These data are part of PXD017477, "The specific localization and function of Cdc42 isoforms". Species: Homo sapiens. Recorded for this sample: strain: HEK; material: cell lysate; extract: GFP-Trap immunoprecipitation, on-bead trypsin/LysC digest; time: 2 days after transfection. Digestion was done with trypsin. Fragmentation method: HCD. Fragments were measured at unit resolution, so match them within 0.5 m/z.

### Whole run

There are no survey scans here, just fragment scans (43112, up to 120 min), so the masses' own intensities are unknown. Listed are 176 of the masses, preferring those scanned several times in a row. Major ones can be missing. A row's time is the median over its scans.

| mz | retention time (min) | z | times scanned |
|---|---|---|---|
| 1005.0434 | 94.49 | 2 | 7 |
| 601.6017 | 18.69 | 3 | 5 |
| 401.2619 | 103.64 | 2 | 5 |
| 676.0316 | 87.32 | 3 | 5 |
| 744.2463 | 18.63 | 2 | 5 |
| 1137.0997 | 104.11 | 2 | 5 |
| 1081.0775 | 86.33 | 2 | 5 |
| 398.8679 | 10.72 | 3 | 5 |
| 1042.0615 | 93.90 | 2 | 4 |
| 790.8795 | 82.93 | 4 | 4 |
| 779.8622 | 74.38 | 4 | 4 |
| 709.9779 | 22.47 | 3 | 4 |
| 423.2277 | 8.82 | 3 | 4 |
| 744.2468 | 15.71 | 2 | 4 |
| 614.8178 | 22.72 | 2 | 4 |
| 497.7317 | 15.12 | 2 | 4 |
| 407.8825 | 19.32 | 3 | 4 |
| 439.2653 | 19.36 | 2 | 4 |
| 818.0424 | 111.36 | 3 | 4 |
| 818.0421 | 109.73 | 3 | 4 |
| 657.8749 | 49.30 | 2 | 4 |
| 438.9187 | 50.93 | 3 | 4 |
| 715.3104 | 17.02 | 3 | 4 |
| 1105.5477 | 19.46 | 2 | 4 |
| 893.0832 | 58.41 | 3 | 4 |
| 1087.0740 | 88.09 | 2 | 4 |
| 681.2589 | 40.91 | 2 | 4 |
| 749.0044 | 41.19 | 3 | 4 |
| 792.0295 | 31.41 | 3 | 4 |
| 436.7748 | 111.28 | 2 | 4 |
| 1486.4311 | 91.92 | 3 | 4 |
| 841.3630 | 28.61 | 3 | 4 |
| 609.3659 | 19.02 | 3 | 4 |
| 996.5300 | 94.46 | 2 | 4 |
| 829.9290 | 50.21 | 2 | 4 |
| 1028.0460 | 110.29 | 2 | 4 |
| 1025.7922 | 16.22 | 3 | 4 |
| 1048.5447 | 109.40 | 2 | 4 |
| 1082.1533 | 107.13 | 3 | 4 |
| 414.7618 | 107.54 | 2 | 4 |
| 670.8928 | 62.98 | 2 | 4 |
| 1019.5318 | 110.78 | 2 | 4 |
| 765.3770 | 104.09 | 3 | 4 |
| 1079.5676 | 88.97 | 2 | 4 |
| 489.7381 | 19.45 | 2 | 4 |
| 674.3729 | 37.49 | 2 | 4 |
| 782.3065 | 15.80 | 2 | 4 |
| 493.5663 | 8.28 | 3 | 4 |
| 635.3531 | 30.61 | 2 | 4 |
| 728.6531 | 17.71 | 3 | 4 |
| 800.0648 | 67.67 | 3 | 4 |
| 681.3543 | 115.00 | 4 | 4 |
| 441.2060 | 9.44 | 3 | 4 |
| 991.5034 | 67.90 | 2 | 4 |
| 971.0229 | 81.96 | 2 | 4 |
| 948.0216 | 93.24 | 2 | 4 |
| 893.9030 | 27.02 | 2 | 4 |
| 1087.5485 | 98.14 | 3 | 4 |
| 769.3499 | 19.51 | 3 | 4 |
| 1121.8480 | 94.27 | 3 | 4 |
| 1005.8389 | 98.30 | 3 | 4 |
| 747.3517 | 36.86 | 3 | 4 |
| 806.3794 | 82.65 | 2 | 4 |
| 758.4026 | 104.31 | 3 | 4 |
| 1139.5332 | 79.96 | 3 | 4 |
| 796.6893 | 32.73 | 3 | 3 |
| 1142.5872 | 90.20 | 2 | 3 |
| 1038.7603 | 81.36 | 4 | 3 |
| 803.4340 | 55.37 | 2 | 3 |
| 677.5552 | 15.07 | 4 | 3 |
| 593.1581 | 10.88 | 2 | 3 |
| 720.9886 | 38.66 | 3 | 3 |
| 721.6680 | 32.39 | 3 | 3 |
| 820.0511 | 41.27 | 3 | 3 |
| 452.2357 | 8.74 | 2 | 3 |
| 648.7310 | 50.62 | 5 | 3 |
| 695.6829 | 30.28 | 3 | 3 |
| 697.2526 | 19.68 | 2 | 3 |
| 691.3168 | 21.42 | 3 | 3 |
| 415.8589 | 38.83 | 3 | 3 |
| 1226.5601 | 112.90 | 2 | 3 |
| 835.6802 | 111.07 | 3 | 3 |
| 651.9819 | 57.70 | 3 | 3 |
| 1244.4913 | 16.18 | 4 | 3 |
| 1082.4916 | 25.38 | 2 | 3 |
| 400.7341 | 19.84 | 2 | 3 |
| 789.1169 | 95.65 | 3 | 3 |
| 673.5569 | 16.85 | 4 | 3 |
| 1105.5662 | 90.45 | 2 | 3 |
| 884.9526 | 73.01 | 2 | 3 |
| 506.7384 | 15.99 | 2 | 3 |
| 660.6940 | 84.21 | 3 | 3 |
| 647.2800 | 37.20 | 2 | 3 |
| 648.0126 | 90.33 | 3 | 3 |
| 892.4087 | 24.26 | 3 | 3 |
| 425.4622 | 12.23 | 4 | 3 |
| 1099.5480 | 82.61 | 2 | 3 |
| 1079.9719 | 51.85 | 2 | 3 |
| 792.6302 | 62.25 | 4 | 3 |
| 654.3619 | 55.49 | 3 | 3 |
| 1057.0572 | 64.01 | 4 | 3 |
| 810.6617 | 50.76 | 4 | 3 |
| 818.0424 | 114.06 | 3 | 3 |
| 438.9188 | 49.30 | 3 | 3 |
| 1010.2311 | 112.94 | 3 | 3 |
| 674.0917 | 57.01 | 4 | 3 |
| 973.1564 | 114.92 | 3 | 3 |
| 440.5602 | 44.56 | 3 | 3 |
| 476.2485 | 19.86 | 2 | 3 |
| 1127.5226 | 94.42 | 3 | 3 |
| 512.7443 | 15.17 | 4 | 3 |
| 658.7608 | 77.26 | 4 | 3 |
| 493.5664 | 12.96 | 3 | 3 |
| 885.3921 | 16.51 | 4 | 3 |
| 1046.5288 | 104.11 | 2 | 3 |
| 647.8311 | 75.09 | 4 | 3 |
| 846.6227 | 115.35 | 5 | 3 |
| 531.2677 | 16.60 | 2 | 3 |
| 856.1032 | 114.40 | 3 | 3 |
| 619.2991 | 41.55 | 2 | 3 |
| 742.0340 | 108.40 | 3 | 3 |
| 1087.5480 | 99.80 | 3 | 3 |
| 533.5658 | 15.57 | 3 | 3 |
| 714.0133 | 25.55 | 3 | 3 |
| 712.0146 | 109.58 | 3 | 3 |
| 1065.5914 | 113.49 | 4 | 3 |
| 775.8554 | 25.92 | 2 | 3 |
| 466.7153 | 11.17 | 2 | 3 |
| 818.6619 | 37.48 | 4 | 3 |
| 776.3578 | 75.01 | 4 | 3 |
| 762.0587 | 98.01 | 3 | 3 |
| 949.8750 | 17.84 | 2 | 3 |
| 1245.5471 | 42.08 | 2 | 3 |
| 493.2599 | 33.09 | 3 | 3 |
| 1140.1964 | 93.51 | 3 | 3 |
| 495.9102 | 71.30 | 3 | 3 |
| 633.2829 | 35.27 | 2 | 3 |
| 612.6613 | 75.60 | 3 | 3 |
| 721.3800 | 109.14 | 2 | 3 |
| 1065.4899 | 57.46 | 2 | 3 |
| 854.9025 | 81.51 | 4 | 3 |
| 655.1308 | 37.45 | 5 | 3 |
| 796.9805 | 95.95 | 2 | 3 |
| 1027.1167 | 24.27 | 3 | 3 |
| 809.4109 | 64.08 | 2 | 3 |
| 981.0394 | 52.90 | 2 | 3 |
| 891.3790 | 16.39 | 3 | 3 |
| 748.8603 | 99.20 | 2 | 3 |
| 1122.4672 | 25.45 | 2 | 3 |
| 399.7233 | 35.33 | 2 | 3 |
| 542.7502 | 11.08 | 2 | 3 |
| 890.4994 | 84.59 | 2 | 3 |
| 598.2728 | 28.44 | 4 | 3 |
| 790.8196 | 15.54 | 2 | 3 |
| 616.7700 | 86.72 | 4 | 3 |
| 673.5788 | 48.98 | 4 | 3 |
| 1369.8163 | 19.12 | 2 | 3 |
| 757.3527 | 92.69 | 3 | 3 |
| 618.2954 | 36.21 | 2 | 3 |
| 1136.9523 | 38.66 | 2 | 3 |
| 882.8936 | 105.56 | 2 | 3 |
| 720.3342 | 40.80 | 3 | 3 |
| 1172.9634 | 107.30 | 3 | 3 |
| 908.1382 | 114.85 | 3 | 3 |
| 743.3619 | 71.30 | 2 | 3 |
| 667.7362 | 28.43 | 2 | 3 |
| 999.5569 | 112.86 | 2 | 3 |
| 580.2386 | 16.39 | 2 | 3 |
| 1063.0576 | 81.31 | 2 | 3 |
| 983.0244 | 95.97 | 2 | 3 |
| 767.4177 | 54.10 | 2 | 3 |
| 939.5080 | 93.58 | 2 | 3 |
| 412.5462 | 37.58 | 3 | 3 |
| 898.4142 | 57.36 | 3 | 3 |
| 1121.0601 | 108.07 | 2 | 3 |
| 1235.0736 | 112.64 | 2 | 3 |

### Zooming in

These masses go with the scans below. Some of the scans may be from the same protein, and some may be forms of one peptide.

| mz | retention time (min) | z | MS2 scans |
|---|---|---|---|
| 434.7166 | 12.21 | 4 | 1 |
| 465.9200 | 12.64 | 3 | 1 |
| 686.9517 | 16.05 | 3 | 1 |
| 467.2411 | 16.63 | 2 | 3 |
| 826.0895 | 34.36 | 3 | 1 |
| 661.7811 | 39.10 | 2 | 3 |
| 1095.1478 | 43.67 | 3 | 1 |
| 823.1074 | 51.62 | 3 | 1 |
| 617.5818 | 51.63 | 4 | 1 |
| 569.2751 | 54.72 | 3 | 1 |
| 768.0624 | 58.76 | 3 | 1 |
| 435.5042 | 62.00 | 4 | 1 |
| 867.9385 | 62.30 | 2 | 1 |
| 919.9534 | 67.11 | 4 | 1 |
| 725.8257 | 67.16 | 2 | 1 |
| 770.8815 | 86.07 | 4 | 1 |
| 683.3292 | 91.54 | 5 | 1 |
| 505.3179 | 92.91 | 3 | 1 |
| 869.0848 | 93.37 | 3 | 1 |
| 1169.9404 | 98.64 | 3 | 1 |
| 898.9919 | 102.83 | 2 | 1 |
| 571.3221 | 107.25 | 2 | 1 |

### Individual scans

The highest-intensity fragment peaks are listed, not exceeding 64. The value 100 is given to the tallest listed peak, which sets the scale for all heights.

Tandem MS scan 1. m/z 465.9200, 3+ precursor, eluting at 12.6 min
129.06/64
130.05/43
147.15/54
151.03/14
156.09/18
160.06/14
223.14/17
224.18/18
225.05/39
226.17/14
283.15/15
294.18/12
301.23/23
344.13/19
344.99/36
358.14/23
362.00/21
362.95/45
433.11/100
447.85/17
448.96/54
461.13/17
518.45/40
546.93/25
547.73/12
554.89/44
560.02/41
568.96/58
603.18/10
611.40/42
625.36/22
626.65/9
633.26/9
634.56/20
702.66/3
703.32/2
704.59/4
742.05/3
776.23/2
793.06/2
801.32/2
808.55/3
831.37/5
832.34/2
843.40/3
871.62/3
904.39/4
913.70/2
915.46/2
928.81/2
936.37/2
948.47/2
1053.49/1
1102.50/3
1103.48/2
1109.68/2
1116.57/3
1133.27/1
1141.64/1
Interpreted peaks:
y1+: 147.15
y6+: 633.26
y8+: 831.37
y10+: 1102.50
b2+: 294.18
b7++: 433.11
b8++: 461.13
b9++: 518.45
b10++: 568.96
b11++: 625.36
y1-H2O+: 129.06
y3-NH3+: 344.13
b8-NH3+: 904.39
b10-H2O++: 560.02
b4++ or b7-H2O+++: 283.15
y8+ M+1: 832.34
y10+ M+1: 1103.48
Assignment: HRDRPTTGNTLK
Assignment confidence: firm
Could also be: none close

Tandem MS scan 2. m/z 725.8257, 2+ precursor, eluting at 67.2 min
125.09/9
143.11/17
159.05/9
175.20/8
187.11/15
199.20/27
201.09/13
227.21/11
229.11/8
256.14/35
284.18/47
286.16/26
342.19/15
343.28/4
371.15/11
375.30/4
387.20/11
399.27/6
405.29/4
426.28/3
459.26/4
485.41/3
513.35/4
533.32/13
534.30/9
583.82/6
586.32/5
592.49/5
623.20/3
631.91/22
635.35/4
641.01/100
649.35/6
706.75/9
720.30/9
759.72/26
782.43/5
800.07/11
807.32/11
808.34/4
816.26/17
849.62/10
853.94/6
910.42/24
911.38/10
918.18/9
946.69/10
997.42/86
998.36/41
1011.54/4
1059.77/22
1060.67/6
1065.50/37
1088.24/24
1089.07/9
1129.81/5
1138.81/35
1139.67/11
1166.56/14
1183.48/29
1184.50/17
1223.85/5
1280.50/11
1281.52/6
Interpreted peaks:
y1+: 175.20
y3+: 405.29
y5+: 649.35
y6+: 720.30
y7+: 807.32
y8+: 910.42
y9+: 997.42
y10+: 1183.48
y10++: 592.49
y11+: 1280.50
y11++: 641.01
y3-H2O+: 387.20
y10-NH3+: 1166.56
y11-H2O++: 631.91
a2+: 143.11
a4+: 426.28
a5+: 513.35
imm. W: 159.05
y7+ M+1: 808.34
y8+ M+1: 911.38
y9+ M+1: 998.36
y10+ M+1: 1184.50
y11+ M+1: 1281.52
Assignment: GLPWSCSADEVMR
Assignment confidence: good
Could also be: none close

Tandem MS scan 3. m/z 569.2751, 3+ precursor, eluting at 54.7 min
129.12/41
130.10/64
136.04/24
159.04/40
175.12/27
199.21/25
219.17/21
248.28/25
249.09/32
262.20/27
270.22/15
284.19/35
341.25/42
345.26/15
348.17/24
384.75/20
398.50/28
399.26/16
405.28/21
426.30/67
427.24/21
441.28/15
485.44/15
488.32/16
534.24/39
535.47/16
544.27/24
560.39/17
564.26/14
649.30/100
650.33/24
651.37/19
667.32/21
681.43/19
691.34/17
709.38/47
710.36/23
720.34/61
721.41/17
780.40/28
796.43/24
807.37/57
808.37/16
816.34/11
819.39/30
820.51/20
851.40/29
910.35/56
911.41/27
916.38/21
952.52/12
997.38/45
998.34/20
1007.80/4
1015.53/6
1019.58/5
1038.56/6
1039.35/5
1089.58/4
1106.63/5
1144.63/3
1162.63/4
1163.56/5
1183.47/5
Relative to scan 2, this peptide measures about 255.17 Da heavier. Recurring here: scan 2's y1+, y3+, y5+, y6+, y7+, y8+, y9+ and y10+.
Interpreted peaks:
y1+: 175.12
y3+: 405.28
y4+: 534.24
y5+: 649.30
y6+: 720.34
y7+: 807.37
y8+: 910.35
y9+: 997.38
y10+: 1183.47
b4+: 426.30
b5++: 262.20
b6+: 709.38
b7+: 796.43
b6-H2O+: 691.34
b8-H2O++: 441.28
a6+: 681.43
imm. W: 159.04
b4+ M+1: 427.24
y5+ M+1: 650.33
b6+ M+1: 710.36
y6+ M+1: 721.41
y7+ M+1: 808.37
y8+ M+1: 911.41
y9+ M+1: 998.34
Assignment: VRGLPWSCSADEVMR
Assignment confidence: good
Could also be: none close

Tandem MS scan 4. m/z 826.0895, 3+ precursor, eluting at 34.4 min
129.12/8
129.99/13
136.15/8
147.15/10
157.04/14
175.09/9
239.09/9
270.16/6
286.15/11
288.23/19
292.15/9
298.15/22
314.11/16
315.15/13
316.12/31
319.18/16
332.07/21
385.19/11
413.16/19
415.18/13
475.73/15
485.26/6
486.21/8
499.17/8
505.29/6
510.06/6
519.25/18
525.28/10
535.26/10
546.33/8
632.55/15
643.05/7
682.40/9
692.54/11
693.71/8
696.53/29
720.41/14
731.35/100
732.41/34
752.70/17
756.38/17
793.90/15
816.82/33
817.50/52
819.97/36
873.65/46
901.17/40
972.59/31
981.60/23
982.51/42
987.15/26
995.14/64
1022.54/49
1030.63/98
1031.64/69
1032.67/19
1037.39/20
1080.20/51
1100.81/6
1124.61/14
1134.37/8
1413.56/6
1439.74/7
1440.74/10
Interpreted peaks:
y1+: 175.09
y3+: 319.18
y5+: 535.26
y7+: 731.35
y9+: 972.59
y13+: 1439.74
b7+: 756.38
b9++: 475.73
b10+: 1037.39
b10++: 519.25
b11+: 1134.37
b12++: 632.55
b13++: 696.53
b14++: 752.70
b15++: 816.82
b16++: 873.65
y1-H2O+: 157.04
y13++ or b20+++: 720.41
parent-H2O+++: 819.97
y7+ M+1: 732.41
Assignment: ARVVNTDHGSPEQLQIPVTDSGR
Assignment confidence: firm
Could also be: none close

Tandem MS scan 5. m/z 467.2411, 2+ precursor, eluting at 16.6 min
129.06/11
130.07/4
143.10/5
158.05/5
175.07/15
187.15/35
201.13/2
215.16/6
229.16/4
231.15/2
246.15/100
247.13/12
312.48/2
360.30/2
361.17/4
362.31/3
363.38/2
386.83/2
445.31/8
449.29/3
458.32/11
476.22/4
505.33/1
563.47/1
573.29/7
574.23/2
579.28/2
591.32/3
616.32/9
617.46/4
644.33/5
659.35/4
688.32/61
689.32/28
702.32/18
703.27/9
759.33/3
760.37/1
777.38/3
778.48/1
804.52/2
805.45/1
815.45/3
Interpreted peaks:
y1+: 175.07
y3+: 361.17
y4+: 476.22
b2+: 215.16
b5+: 573.29
b6+: 702.32
b7+: 759.33
y1-NH3+: 158.05
a2+: 187.15
b5+ M+1: 574.23
b6+ M+1: 703.27
b7+ M+1: 760.37
Assignment: LTRSDEGR
Assignment confidence: good
Could also be: [Acetyl]-MGRAMVAR - speculative
Different peptides fit this precursor.

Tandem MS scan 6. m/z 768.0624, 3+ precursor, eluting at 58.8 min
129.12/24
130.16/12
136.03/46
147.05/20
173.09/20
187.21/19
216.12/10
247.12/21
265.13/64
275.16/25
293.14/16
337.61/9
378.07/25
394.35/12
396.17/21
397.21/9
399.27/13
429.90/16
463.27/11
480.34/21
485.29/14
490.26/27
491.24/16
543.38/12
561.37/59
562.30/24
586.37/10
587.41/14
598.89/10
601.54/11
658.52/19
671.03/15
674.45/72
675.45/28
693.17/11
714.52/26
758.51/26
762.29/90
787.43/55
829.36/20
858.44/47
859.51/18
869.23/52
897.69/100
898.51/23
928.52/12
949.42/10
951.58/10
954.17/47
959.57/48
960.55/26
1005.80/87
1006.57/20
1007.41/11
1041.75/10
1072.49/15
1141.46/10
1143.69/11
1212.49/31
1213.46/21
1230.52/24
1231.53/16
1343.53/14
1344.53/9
Interpreted peaks:
y1+: 147.05
y2+: 275.16
y4+: 490.26
y5+: 561.37
y6+: 674.45
y7+: 787.43
y7++: 394.35
y8+: 858.44
y8++: 429.90
y9+: 959.57
y9++: 480.34
y11+: 1143.69
y16++: 869.23
y17++: 897.69
y17+++: 598.89
y18++: 954.17
y19++: 1005.80
b2+: 293.14
b3+: 396.17
b11+: 1230.52
b12+: 1343.53
b14++: 758.51
y1-H2O+: 129.12
b3-H2O+: 378.07
b10-H2O+: 1141.46
b11-H2O+: 1212.49
a2+: 265.13
parent-H2O+++: 762.29
imm. Y: 136.03
y5+ M+1: 562.30
y6+ M+1: 675.45
y8+ M+1: 859.51
y9+ M+1: 960.55
b11-H2O+ M+1: 1213.46
b11+ M+1: 1231.53
b12+ M+1: 1344.53
Assignment: EYCLGPTHEEAITALIASQKK
Assignment confidence: good
Could also be: none close

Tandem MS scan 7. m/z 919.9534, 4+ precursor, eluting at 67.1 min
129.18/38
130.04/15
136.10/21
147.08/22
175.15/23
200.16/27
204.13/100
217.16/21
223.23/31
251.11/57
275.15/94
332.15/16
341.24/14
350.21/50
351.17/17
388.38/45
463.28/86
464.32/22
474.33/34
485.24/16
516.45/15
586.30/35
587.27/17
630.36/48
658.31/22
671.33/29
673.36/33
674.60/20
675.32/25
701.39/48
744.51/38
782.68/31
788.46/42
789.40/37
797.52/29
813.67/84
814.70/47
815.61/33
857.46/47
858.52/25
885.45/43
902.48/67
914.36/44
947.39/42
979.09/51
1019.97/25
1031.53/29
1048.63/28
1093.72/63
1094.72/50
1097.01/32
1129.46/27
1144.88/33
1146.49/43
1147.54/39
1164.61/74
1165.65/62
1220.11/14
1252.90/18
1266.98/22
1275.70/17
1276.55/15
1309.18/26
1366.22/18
Interpreted peaks:
y1+: 147.08
y2+: 204.13
y3+: 275.15
y4+: 388.38
y6+: 630.36
y7+: 701.39
y8+: 788.46
y9+: 902.48
y10+: 1031.53
y11+: 1146.49
y12+: 1275.70
b2+: 251.11
b3+: 350.21
b4+: 463.28
b6+: 673.36
b7+: 744.51
b8+: 857.46
b19++: 979.09
b22++: 1144.88
y11-NH3+: 1129.46
b3-H2O+: 332.15
a2+: 223.23
y5+ or y10++: 516.45
b3+ M+1: 351.17
b4+ M+1: 464.32
b8+ M+1: 858.52
y11+ M+1: 1147.54
y12+ M+1: 1276.55
Assignment: HLVLPIALNKEGDEVGTGITDDNEDENSANQIAGK
Assignment confidence: firm
Could also be: none close

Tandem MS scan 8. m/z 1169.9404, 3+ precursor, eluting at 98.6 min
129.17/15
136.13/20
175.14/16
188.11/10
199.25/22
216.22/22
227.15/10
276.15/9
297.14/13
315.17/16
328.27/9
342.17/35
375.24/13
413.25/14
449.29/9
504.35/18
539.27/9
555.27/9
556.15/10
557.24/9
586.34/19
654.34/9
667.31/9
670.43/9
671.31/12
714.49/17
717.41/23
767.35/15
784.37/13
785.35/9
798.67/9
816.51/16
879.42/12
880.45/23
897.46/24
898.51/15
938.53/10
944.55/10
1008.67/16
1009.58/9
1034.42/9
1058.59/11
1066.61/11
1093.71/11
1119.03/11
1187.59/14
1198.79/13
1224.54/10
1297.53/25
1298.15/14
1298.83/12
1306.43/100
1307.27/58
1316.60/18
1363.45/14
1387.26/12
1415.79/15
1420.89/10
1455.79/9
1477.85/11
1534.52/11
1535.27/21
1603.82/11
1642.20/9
Interpreted peaks:
y1+: 175.14
y2+: 276.15
y3+: 375.24
y3++: 188.11
y4+: 504.35
y6+: 717.41
y7+: 816.51
y8+: 944.55
y9+: 1058.59
y10+: 1187.59
y11+: 1316.60
y12+: 1415.79
y14+: 1603.82
y23++: 1306.43
y27++: 1534.52
b2+: 227.15
b3+: 342.17
b5+: 555.27
b6+: 670.43
b7+: 784.37
b8+: 897.46
b10+: 1093.71
y5-NH3+: 586.34
b7-NH3+: 767.35
b8-NH3+: 880.45
b25-H2O++: 1387.26
a2+: 199.25
a4+: 413.25
b8-H2O+ or b16-H2O++: 879.42
b7+ M+1: 785.35
b8+ M+1: 898.51
Assignment: ILDVNDNIPVVENKVLEGMVEENQVNVEVTR
Assignment confidence: firm
Could also be: none close

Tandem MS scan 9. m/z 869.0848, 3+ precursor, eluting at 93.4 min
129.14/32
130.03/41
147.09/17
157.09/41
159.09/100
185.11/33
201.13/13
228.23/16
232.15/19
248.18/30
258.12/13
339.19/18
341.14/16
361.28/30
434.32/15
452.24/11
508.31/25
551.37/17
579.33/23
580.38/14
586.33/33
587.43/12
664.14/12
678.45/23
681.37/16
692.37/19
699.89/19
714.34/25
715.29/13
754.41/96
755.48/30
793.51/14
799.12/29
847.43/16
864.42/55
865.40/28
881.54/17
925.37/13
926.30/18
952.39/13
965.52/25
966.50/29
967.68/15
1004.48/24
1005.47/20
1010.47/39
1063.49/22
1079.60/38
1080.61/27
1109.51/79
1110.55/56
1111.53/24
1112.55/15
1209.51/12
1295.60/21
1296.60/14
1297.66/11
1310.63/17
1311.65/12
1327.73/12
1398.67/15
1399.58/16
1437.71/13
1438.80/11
Interpreted peaks:
y1+: 147.09
y2+: 248.18
y3+: 361.28
y4+: 508.31
y5+: 579.33
y6+: 678.45
y8+: 864.42
y9+: 965.52
y10+: 1079.60
y12+: 1310.63
b2+: 185.11
b8+: 881.54
b9+: 1010.47
b10+: 1109.51
b11+: 1295.60
b12+: 1398.67
b12++: 699.89
y1-H2O+: 129.14
y8-NH3+: 847.43
a2+: 157.09
imm. W: 159.09
y8+ M+1: 865.40
y10+ M+1: 1080.61
b10+ M+1: 1110.55
b11+ M+1: 1296.60
y12+ M+1: 1311.65
b12+ M+1: 1399.58
Assignment: ALEDPAHFEVWCQNTGEVAFLTK
Assignment confidence: good
Could also be: none close

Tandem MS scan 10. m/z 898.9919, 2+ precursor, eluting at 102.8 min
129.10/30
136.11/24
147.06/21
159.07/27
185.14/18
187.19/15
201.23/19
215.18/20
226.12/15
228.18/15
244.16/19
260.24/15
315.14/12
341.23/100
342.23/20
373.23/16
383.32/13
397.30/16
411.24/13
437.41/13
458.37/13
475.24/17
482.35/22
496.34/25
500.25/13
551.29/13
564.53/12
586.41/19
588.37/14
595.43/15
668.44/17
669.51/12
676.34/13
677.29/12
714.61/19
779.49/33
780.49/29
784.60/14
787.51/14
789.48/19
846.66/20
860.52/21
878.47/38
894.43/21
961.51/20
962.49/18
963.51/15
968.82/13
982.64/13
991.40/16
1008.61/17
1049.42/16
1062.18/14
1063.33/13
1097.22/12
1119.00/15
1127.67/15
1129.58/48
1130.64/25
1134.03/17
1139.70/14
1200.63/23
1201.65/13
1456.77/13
Interpreted peaks:
y1+: 147.06
y2+: 244.16
y3+: 341.23
y10+: 1129.58
y11+: 1200.63
b6+: 668.44
b10+: 1127.67
b13+: 1456.77
y1-H2O+: 129.10
y2-H2O+: 226.12
imm. Y: 136.11
y10+ M+1: 1130.64
y11+ M+1: 1201.65
Assignment: WPSLLAPYQACLIPPK
Assignment confidence: good
Could also be: none close

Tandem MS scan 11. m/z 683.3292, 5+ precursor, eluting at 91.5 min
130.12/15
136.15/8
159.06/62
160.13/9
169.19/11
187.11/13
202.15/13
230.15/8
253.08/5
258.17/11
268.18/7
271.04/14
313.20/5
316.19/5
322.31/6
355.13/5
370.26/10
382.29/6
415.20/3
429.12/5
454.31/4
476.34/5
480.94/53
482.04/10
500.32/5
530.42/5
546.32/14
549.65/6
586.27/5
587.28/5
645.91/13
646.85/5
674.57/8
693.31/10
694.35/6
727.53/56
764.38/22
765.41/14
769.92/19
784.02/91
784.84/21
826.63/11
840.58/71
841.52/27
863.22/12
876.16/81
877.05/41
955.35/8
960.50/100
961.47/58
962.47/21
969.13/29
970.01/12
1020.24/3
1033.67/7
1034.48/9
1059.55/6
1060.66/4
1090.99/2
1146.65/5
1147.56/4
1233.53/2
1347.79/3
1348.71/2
Interpreted peaks:
y2+: 322.31
y3++: 230.15
y5+: 693.31
y6+: 764.38
y7+: 863.22
y8+: 960.50
y8++: 480.94
y9+: 1059.55
y9++: 530.42
y10+: 1146.65
y11+: 1233.53
y12+: 1347.79
y12++: 674.57
b3+: 415.20
b10++: 645.91
b12++: 784.02
b13++: 840.58
b14++: 876.16
b15++: 969.13
b2-H2O+: 268.18
a2+: 258.17
y4+ or b4+: 546.32
b11++ or b17+++: 727.53
imm. Y: 136.15
imm. W: 159.06
y5+ M+1: 694.35
y6+ M+1: 765.41
y8+ M+1: 961.47
y9+ M+1: 1060.66
y12+ M+1: 1348.71
Assignment: REEMTDDRAWYLIAWENSSVPVAFSHFR
Assignment confidence: firm
Could also be: none close

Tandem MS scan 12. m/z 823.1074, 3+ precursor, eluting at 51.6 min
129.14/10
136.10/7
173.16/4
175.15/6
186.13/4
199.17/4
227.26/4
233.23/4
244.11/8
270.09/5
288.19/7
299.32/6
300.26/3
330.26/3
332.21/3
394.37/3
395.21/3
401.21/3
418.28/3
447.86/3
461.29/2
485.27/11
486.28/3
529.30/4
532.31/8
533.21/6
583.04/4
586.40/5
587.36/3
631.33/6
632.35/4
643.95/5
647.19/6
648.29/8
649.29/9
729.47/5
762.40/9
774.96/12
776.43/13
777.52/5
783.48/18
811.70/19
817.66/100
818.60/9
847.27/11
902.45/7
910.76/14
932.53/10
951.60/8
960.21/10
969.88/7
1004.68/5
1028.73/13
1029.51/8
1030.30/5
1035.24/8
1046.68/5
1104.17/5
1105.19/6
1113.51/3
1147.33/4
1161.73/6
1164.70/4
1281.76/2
Interpreted peaks:
y2+: 244.11
y5+: 529.30
y8++: 447.86
y11+: 1164.70
y17++: 910.76
y18++: 960.21
y19++: 1028.73
b2+: 186.13
b3+: 299.32
b6+: 648.29
y1-H2O+: 129.14
b5-NH3+: 532.31
b6-NH3+: 631.33
b16-H2O++ or b16-NH3++: 847.27
Assignment: QGLLHVGDIIKEVNGHEVGNNPK
Assignment confidence: firm
Could also be: none close

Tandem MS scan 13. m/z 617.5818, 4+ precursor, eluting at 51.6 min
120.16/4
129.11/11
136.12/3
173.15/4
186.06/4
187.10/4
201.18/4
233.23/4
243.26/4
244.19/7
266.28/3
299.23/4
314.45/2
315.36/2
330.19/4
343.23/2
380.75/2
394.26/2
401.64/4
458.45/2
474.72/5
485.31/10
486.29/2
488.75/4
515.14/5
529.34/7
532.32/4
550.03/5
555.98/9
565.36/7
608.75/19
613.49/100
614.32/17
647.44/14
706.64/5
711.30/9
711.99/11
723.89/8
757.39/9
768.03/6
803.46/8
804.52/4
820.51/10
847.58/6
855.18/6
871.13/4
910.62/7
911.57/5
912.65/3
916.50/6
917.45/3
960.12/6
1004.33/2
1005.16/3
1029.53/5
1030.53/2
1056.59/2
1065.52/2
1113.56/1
Same neutral mass as scan 12, at another charge and at about the same time. The peaks in common include scan 12's b2+, b3+, y2+, y5+, y17++ and y18++.
Interpreted peaks:
y2+: 244.19
y5+: 529.34
y7+: 757.39
y10+: 1065.52
y12++: 647.44
y13++: 711.30
y14++: 768.03
y17++: 910.62
y18++: 960.12
b2+: 186.06
b3+: 299.23
b8+: 820.51
y1-H2O+: 129.11
b4-H2O+: 394.26
b5-NH3+: 532.32
b8-NH3+: 803.46
b9-NH3+: 916.50
b10-NH3+: 1029.53
parent-H2O++++: 613.49
b8-NH3+ M+1: 804.52
b9-NH3+ M+1: 917.45
b10-NH3+ M+1: 1030.53
Assignment: QGLLHVGDIIKEVNGHEVGNNPK
Assignment confidence: firm
Could also be: none close

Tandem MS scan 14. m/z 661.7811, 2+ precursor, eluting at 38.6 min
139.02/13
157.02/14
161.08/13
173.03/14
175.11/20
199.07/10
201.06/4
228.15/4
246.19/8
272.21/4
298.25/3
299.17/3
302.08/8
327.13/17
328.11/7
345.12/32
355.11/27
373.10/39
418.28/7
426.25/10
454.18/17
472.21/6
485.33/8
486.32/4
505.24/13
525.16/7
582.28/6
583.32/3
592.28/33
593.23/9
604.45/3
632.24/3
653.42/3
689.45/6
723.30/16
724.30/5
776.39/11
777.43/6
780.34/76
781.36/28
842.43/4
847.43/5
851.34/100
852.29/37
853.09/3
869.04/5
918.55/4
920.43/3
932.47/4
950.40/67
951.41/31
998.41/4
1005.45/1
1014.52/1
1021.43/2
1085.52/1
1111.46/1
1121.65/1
Interpreted peaks:
y1+: 175.11
y4+: 472.21
b7+: 780.34
b8+: 851.34
y1-H2O+: 157.02
y4-H2O+: 454.18
y5-H2O+: 525.16
b2-H2O+: 199.07
b3-H2O+: 302.08
a9+: 920.43
b7+ M+1: 781.36
b8+ M+1: 852.29
Assignment: LCCEVCEAPAER
Assignment confidence: fair
Could also be: none close

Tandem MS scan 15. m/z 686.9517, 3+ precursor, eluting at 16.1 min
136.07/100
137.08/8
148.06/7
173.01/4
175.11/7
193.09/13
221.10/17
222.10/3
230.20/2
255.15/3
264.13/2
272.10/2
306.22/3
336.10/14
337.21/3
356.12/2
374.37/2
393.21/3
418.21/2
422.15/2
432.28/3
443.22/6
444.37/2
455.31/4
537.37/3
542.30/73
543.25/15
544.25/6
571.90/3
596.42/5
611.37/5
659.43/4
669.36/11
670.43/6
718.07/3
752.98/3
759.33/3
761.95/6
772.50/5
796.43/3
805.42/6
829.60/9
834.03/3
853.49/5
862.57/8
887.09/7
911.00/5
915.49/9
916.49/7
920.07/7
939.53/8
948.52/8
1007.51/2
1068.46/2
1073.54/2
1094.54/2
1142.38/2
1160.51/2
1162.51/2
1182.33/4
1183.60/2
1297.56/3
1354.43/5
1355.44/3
Interpreted peaks:
y1+: 175.11
y2+: 306.22
y3+: 443.22
y4+: 542.30
y9+: 1073.54
y10+: 1160.51
y13++: 761.95
y14++: 805.42
y15++: 834.03
y16++: 862.57
y17++: 920.07
y18++: 948.52
b2+: 221.10
b3+: 336.10
b4+: 393.21
b15++: 759.33
a2+: 193.09
imm. Y: 136.07
y3+ M+1: 444.37
y4+ M+1: 543.25
Assignment: YGDGGSSFQSTTGHC[+31.9898]VHMR
Assignment confidence: speculative
Could also be: none close

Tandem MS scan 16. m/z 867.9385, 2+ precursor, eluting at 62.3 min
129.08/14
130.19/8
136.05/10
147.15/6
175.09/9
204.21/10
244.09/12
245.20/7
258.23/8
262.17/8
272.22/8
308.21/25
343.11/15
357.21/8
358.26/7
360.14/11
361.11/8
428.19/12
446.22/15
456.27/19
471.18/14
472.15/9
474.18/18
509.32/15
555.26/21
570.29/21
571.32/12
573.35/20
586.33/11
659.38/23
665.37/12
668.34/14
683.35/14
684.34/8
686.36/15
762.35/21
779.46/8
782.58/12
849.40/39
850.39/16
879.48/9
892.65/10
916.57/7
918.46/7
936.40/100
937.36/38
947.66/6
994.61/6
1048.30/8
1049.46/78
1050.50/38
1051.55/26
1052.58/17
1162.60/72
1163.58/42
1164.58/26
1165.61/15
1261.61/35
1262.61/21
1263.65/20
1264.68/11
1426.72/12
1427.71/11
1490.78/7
Interpreted peaks:
y1+: 175.09
y2+: 262.17
y6+: 659.38
y7+: 762.35
y8+: 849.40
y9+: 936.40
y10+: 1049.46
y11+: 1162.60
y12+: 1261.61
b4+: 361.11
b5+: 474.18
b6+: 573.35
b7+: 686.36
y2-H2O+: 244.09
y9-H2O+: 918.46
b4-H2O+: 343.11
b5-H2O+: 456.27
b6-H2O+: 555.26
b7-H2O+: 668.34
a5+: 446.22
y8+ M+1: 850.39
y9+ M+1: 937.36
y10+ M+1: 1050.50
y11+ M+1: 1163.58
y12+ M+1: 1262.61
Assignment: ESSGLVLLSSCPQTASR
Assignment confidence: good
Could also be: none close

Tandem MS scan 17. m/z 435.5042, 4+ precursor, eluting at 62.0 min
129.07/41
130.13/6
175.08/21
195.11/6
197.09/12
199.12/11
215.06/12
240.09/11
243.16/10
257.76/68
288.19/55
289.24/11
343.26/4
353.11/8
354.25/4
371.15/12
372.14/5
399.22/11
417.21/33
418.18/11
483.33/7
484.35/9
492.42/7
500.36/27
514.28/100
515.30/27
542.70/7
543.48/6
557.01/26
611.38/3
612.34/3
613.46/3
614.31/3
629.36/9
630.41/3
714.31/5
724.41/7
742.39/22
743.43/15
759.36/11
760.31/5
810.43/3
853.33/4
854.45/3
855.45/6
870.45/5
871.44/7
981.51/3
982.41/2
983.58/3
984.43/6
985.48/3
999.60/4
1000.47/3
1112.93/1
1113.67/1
Interpreted peaks:
y1+: 175.08
y2+: 288.19
y3+: 417.21
y4+: 514.28
y4++: 257.76
b5+: 629.36
b6+: 742.39
b7+: 870.45
b8+: 999.60
b9++: 557.01
b10++: 613.46
y3-H2O+: 399.22
b2-H2O+: 240.09
b3-H2O+: 353.11
b6-H2O+: 724.41
b8-H2O+: 981.51
a3+: 343.26
b3+ or y9+++: 371.15
b8++ or b4+: 500.36
y3+ M+1: 418.18
y4+ M+1: 515.30
b5+ M+1: 630.41
b8-H2O+ M+1: 982.41
b8+ M+1: 1000.47
Assignment: KEIEELKELLPEIR
Assignment confidence: firm
Could also be: none close

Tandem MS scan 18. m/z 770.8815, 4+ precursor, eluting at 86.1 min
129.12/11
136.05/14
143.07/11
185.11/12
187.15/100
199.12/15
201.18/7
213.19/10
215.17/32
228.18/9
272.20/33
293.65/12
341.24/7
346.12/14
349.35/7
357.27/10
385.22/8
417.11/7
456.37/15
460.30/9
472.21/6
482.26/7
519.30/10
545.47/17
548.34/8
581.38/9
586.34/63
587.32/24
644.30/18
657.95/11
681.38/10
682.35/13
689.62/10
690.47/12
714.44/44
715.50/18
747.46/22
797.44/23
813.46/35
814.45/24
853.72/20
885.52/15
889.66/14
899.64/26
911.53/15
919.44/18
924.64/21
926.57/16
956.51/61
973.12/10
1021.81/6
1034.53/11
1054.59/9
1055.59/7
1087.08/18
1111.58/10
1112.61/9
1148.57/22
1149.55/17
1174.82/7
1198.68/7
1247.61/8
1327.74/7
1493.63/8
Interpreted peaks:
y4+: 519.30
y8+: 919.44
y8++: 460.30
y9+: 1034.53
y10+: 1148.57
y11+: 1247.61
y13+: 1493.63
y13++: 747.46
y15++: 853.72
y17++: 924.64
y21++: 1174.82
y24+++: 899.64
y26+++: 956.51
b2+: 215.17
b3+: 272.20
b4+: 385.22
b5+: 548.34
y1-H2O+: 129.12
a2+: 187.15
a4+: 357.27
imm. Y: 136.05
y10+ M+1: 1149.55
Assignment: TLGLYGKDQQEAALVDMVNDGVEDLRCK
Assignment confidence: good
Could also be: none close

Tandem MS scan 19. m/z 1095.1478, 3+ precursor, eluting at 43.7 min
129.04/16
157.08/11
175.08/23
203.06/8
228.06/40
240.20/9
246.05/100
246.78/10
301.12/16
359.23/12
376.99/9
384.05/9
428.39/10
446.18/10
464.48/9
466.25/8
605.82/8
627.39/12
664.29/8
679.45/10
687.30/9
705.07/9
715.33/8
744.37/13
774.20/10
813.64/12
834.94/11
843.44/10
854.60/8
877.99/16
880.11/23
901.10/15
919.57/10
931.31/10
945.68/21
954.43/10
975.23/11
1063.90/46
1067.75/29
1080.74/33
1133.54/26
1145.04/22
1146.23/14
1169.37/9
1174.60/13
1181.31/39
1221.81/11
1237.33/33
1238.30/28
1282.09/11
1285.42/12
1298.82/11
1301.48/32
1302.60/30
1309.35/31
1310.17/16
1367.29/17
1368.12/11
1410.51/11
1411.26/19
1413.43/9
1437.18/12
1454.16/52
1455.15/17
Interpreted peaks:
y11+: 1133.54
y13+: 1301.48
y17++: 880.11
y18++: 945.68
y21++: 1080.74
y23++: 1181.31
y24++: 1237.33
y26++: 1309.35
y27++: 1367.29
y28++: 1410.51
y29++: 1454.16
b4+: 376.99
b5-H2O+: 446.18
y1-H2O+ or b2-H2O+: 157.08
y1+ or b2+: 175.08
y2-H2O+ or b3-H2O+: 228.06
y2+ or b3+: 246.05
y25+++ or b18-H2O++: 854.60
y13+ M+1: 1302.60
Assignment: SSAMSSDGSLAEN[Deamidated]GVMAEEKPAPQMNGSTGDAR
Assignment confidence: fair
Could also be: none close

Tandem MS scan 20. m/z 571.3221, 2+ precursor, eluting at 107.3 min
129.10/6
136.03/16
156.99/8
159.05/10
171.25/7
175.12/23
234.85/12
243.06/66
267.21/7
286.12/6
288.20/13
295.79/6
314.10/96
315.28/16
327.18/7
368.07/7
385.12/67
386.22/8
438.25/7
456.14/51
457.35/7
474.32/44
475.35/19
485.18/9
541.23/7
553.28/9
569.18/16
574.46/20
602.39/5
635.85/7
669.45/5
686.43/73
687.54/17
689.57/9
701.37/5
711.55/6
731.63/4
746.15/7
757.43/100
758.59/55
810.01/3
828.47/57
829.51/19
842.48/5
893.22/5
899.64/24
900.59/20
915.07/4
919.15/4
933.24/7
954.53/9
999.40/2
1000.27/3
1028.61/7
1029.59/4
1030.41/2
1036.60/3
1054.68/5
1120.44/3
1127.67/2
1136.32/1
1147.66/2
Interpreted peaks:
y1+: 175.12
y2+: 288.20
y3+: 474.32
y5+: 686.43
y6+: 757.43
y7+: 828.47
y8+: 899.64
y9+: 1028.61
b2+: 243.06
b3+: 314.10
b4+: 385.12
b5+: 456.14
b6+: 569.18
y1-H2O+: 156.99
y5-NH3+: 669.45
b4-NH3+: 368.07
b5-H2O+: 438.25
a3+: 286.12
a6+: 541.23
imm. W: 159.05
b4+ M+1: 386.22
y5+ M+1: 687.54
y6+ M+1: 758.59
y7+ M+1: 829.51
y9+ M+1: 1029.59
Assignment: [Acetyl]-AEAAALVWIR
Assignment confidence: firm
Could also be: none close

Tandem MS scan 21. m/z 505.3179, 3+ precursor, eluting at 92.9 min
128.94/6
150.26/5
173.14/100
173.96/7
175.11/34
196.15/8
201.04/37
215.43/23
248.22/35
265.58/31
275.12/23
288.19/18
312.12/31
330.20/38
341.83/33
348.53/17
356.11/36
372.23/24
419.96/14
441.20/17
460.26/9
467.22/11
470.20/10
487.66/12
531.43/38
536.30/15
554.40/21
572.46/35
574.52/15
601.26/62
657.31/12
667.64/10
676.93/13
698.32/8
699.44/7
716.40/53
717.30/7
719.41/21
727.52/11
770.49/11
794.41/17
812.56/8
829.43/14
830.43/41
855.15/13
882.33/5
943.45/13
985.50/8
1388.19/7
Interpreted peaks:
y1+: 175.11
y2+: 288.19
y9+: 985.50
y10+++: 372.23
y11++: 601.26
b2+: 201.04
b5++: 265.58
b7+: 770.49
y4-NH3+: 470.20
y7-NH3+: 727.52
a2+: 173.14
b6+ or y12++: 657.31
Assignment: ISISKQLASVKALR
Assignment confidence: tentative
Could also be: none close

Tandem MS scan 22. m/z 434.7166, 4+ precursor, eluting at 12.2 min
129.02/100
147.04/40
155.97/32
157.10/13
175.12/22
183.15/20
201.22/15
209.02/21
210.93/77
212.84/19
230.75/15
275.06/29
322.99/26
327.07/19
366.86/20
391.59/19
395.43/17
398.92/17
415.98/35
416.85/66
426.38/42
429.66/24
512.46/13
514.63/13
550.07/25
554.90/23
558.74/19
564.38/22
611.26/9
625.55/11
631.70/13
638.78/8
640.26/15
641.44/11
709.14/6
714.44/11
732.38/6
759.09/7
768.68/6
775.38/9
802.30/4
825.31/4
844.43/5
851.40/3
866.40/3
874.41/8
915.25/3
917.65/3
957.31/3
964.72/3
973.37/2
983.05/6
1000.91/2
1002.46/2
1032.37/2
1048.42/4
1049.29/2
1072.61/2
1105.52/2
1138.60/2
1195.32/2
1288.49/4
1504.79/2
Interpreted peaks:
y1+: 175.12
y3+: 415.98
y6+: 714.44
y14++: 768.68
y14+++: 512.46
b4+: 416.85
b8++: 426.38
b4++ or y3++: 209.02
b4-H2O+ or y3-NH3+: 398.92
Assignment: CPLCPYACGNLANLKR
Assignment confidence: good
Could also be: none close

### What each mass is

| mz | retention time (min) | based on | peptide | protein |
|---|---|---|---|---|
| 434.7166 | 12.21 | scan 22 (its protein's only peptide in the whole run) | CPLCPYACGNLANLKR | ZNF513 (rests on one peptide) |
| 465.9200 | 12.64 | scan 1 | HRDRPTTGNTLK | MICU1 |
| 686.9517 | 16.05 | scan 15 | YGDGGSSFQSTTGHC[+31.9898]VHMR (only a guess) | HNRNPH2, if the peptide is right |
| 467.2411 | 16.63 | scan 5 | LTRSDEGR | - |
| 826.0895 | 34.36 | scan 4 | ARVVNTDHGSPEQLQIPVTDSGR | SDE2 |
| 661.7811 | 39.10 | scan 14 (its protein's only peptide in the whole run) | LCCEVCEAPAER (uncertain) | ZMYND12, if the peptide is right (rests on one peptide) |
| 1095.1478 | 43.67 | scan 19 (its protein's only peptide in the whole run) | SSAMSSDGSLAEN[Deamidated]GVMAEEKPAPQMNGSTGDAR (uncertain) | FAM120A, if the peptide is right (rests on one peptide) |
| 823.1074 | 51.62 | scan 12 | QGLLHVGDIIKEVNGHEVGNNPK | PALS2 |
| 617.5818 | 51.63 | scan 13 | QGLLHVGDIIKEVNGHEVGNNPK | PALS2 |
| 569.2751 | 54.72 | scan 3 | VRGLPWSCSADEVMR | HNRNPH2 |
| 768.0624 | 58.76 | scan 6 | EYCLGPTHEEAITALIASQKK | PARS2 |
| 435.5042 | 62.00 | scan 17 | KEIEELKELLPEIR | NASP |
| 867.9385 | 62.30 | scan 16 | ESSGLVLLSSCPQTASR | RPUSD3 |
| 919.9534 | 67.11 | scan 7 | HLVLPIALNKEGDEVGTGITDDNEDENSANQIAGK | INTS14 |
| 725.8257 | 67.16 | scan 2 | GLPWSCSADEVMR | HNRNPH2 |
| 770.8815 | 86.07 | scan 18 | TLGLYGKDQQEAALVDMVNDGVEDLRCK | GSTP1 |
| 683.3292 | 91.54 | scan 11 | REEMTDDRAWYLIAWENSSVPVAFSHFR | NAA40 |
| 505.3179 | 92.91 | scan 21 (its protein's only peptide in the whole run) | ISISKQLASVKALR (uncertain) | SNTN, if the peptide is right (rests on one peptide) |
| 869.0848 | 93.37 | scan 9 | ALEDPAHFEVWCQNTGEVAFLTK | PARS2 |
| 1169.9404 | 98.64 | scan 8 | ILDVNDNIPVVENKVLEGMVEENQVNVEVTR | DSG2 |
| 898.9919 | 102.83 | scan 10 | WPSLLAPYQACLIPPK | PARS2 |
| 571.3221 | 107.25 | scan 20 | [Acetyl]-AEAAALVWIR | SDE2 |

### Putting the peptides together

- Scans 2 and 3: 2 peptides of Heterogeneous nuclear ribonucleoprotein H2 (HNRNPH2, P55795). These scans cover residues 15-29 of its 449 residues. Scan 15 may belong here too.
- Scans 4 and 20: 2 peptides of Splicing regulator SDE2 (SDE2, Q6IQ49). These scans cover residues 2-11 and 269-291 of its 451 residues.
- Scans 6, 9 and 10: 3 peptides of Probable proline--tRNA ligase, mitochondrial (PARS2, Q7L3T8). These scans cover residues 151-171, 363-378 and 440-462 of its 475 residues.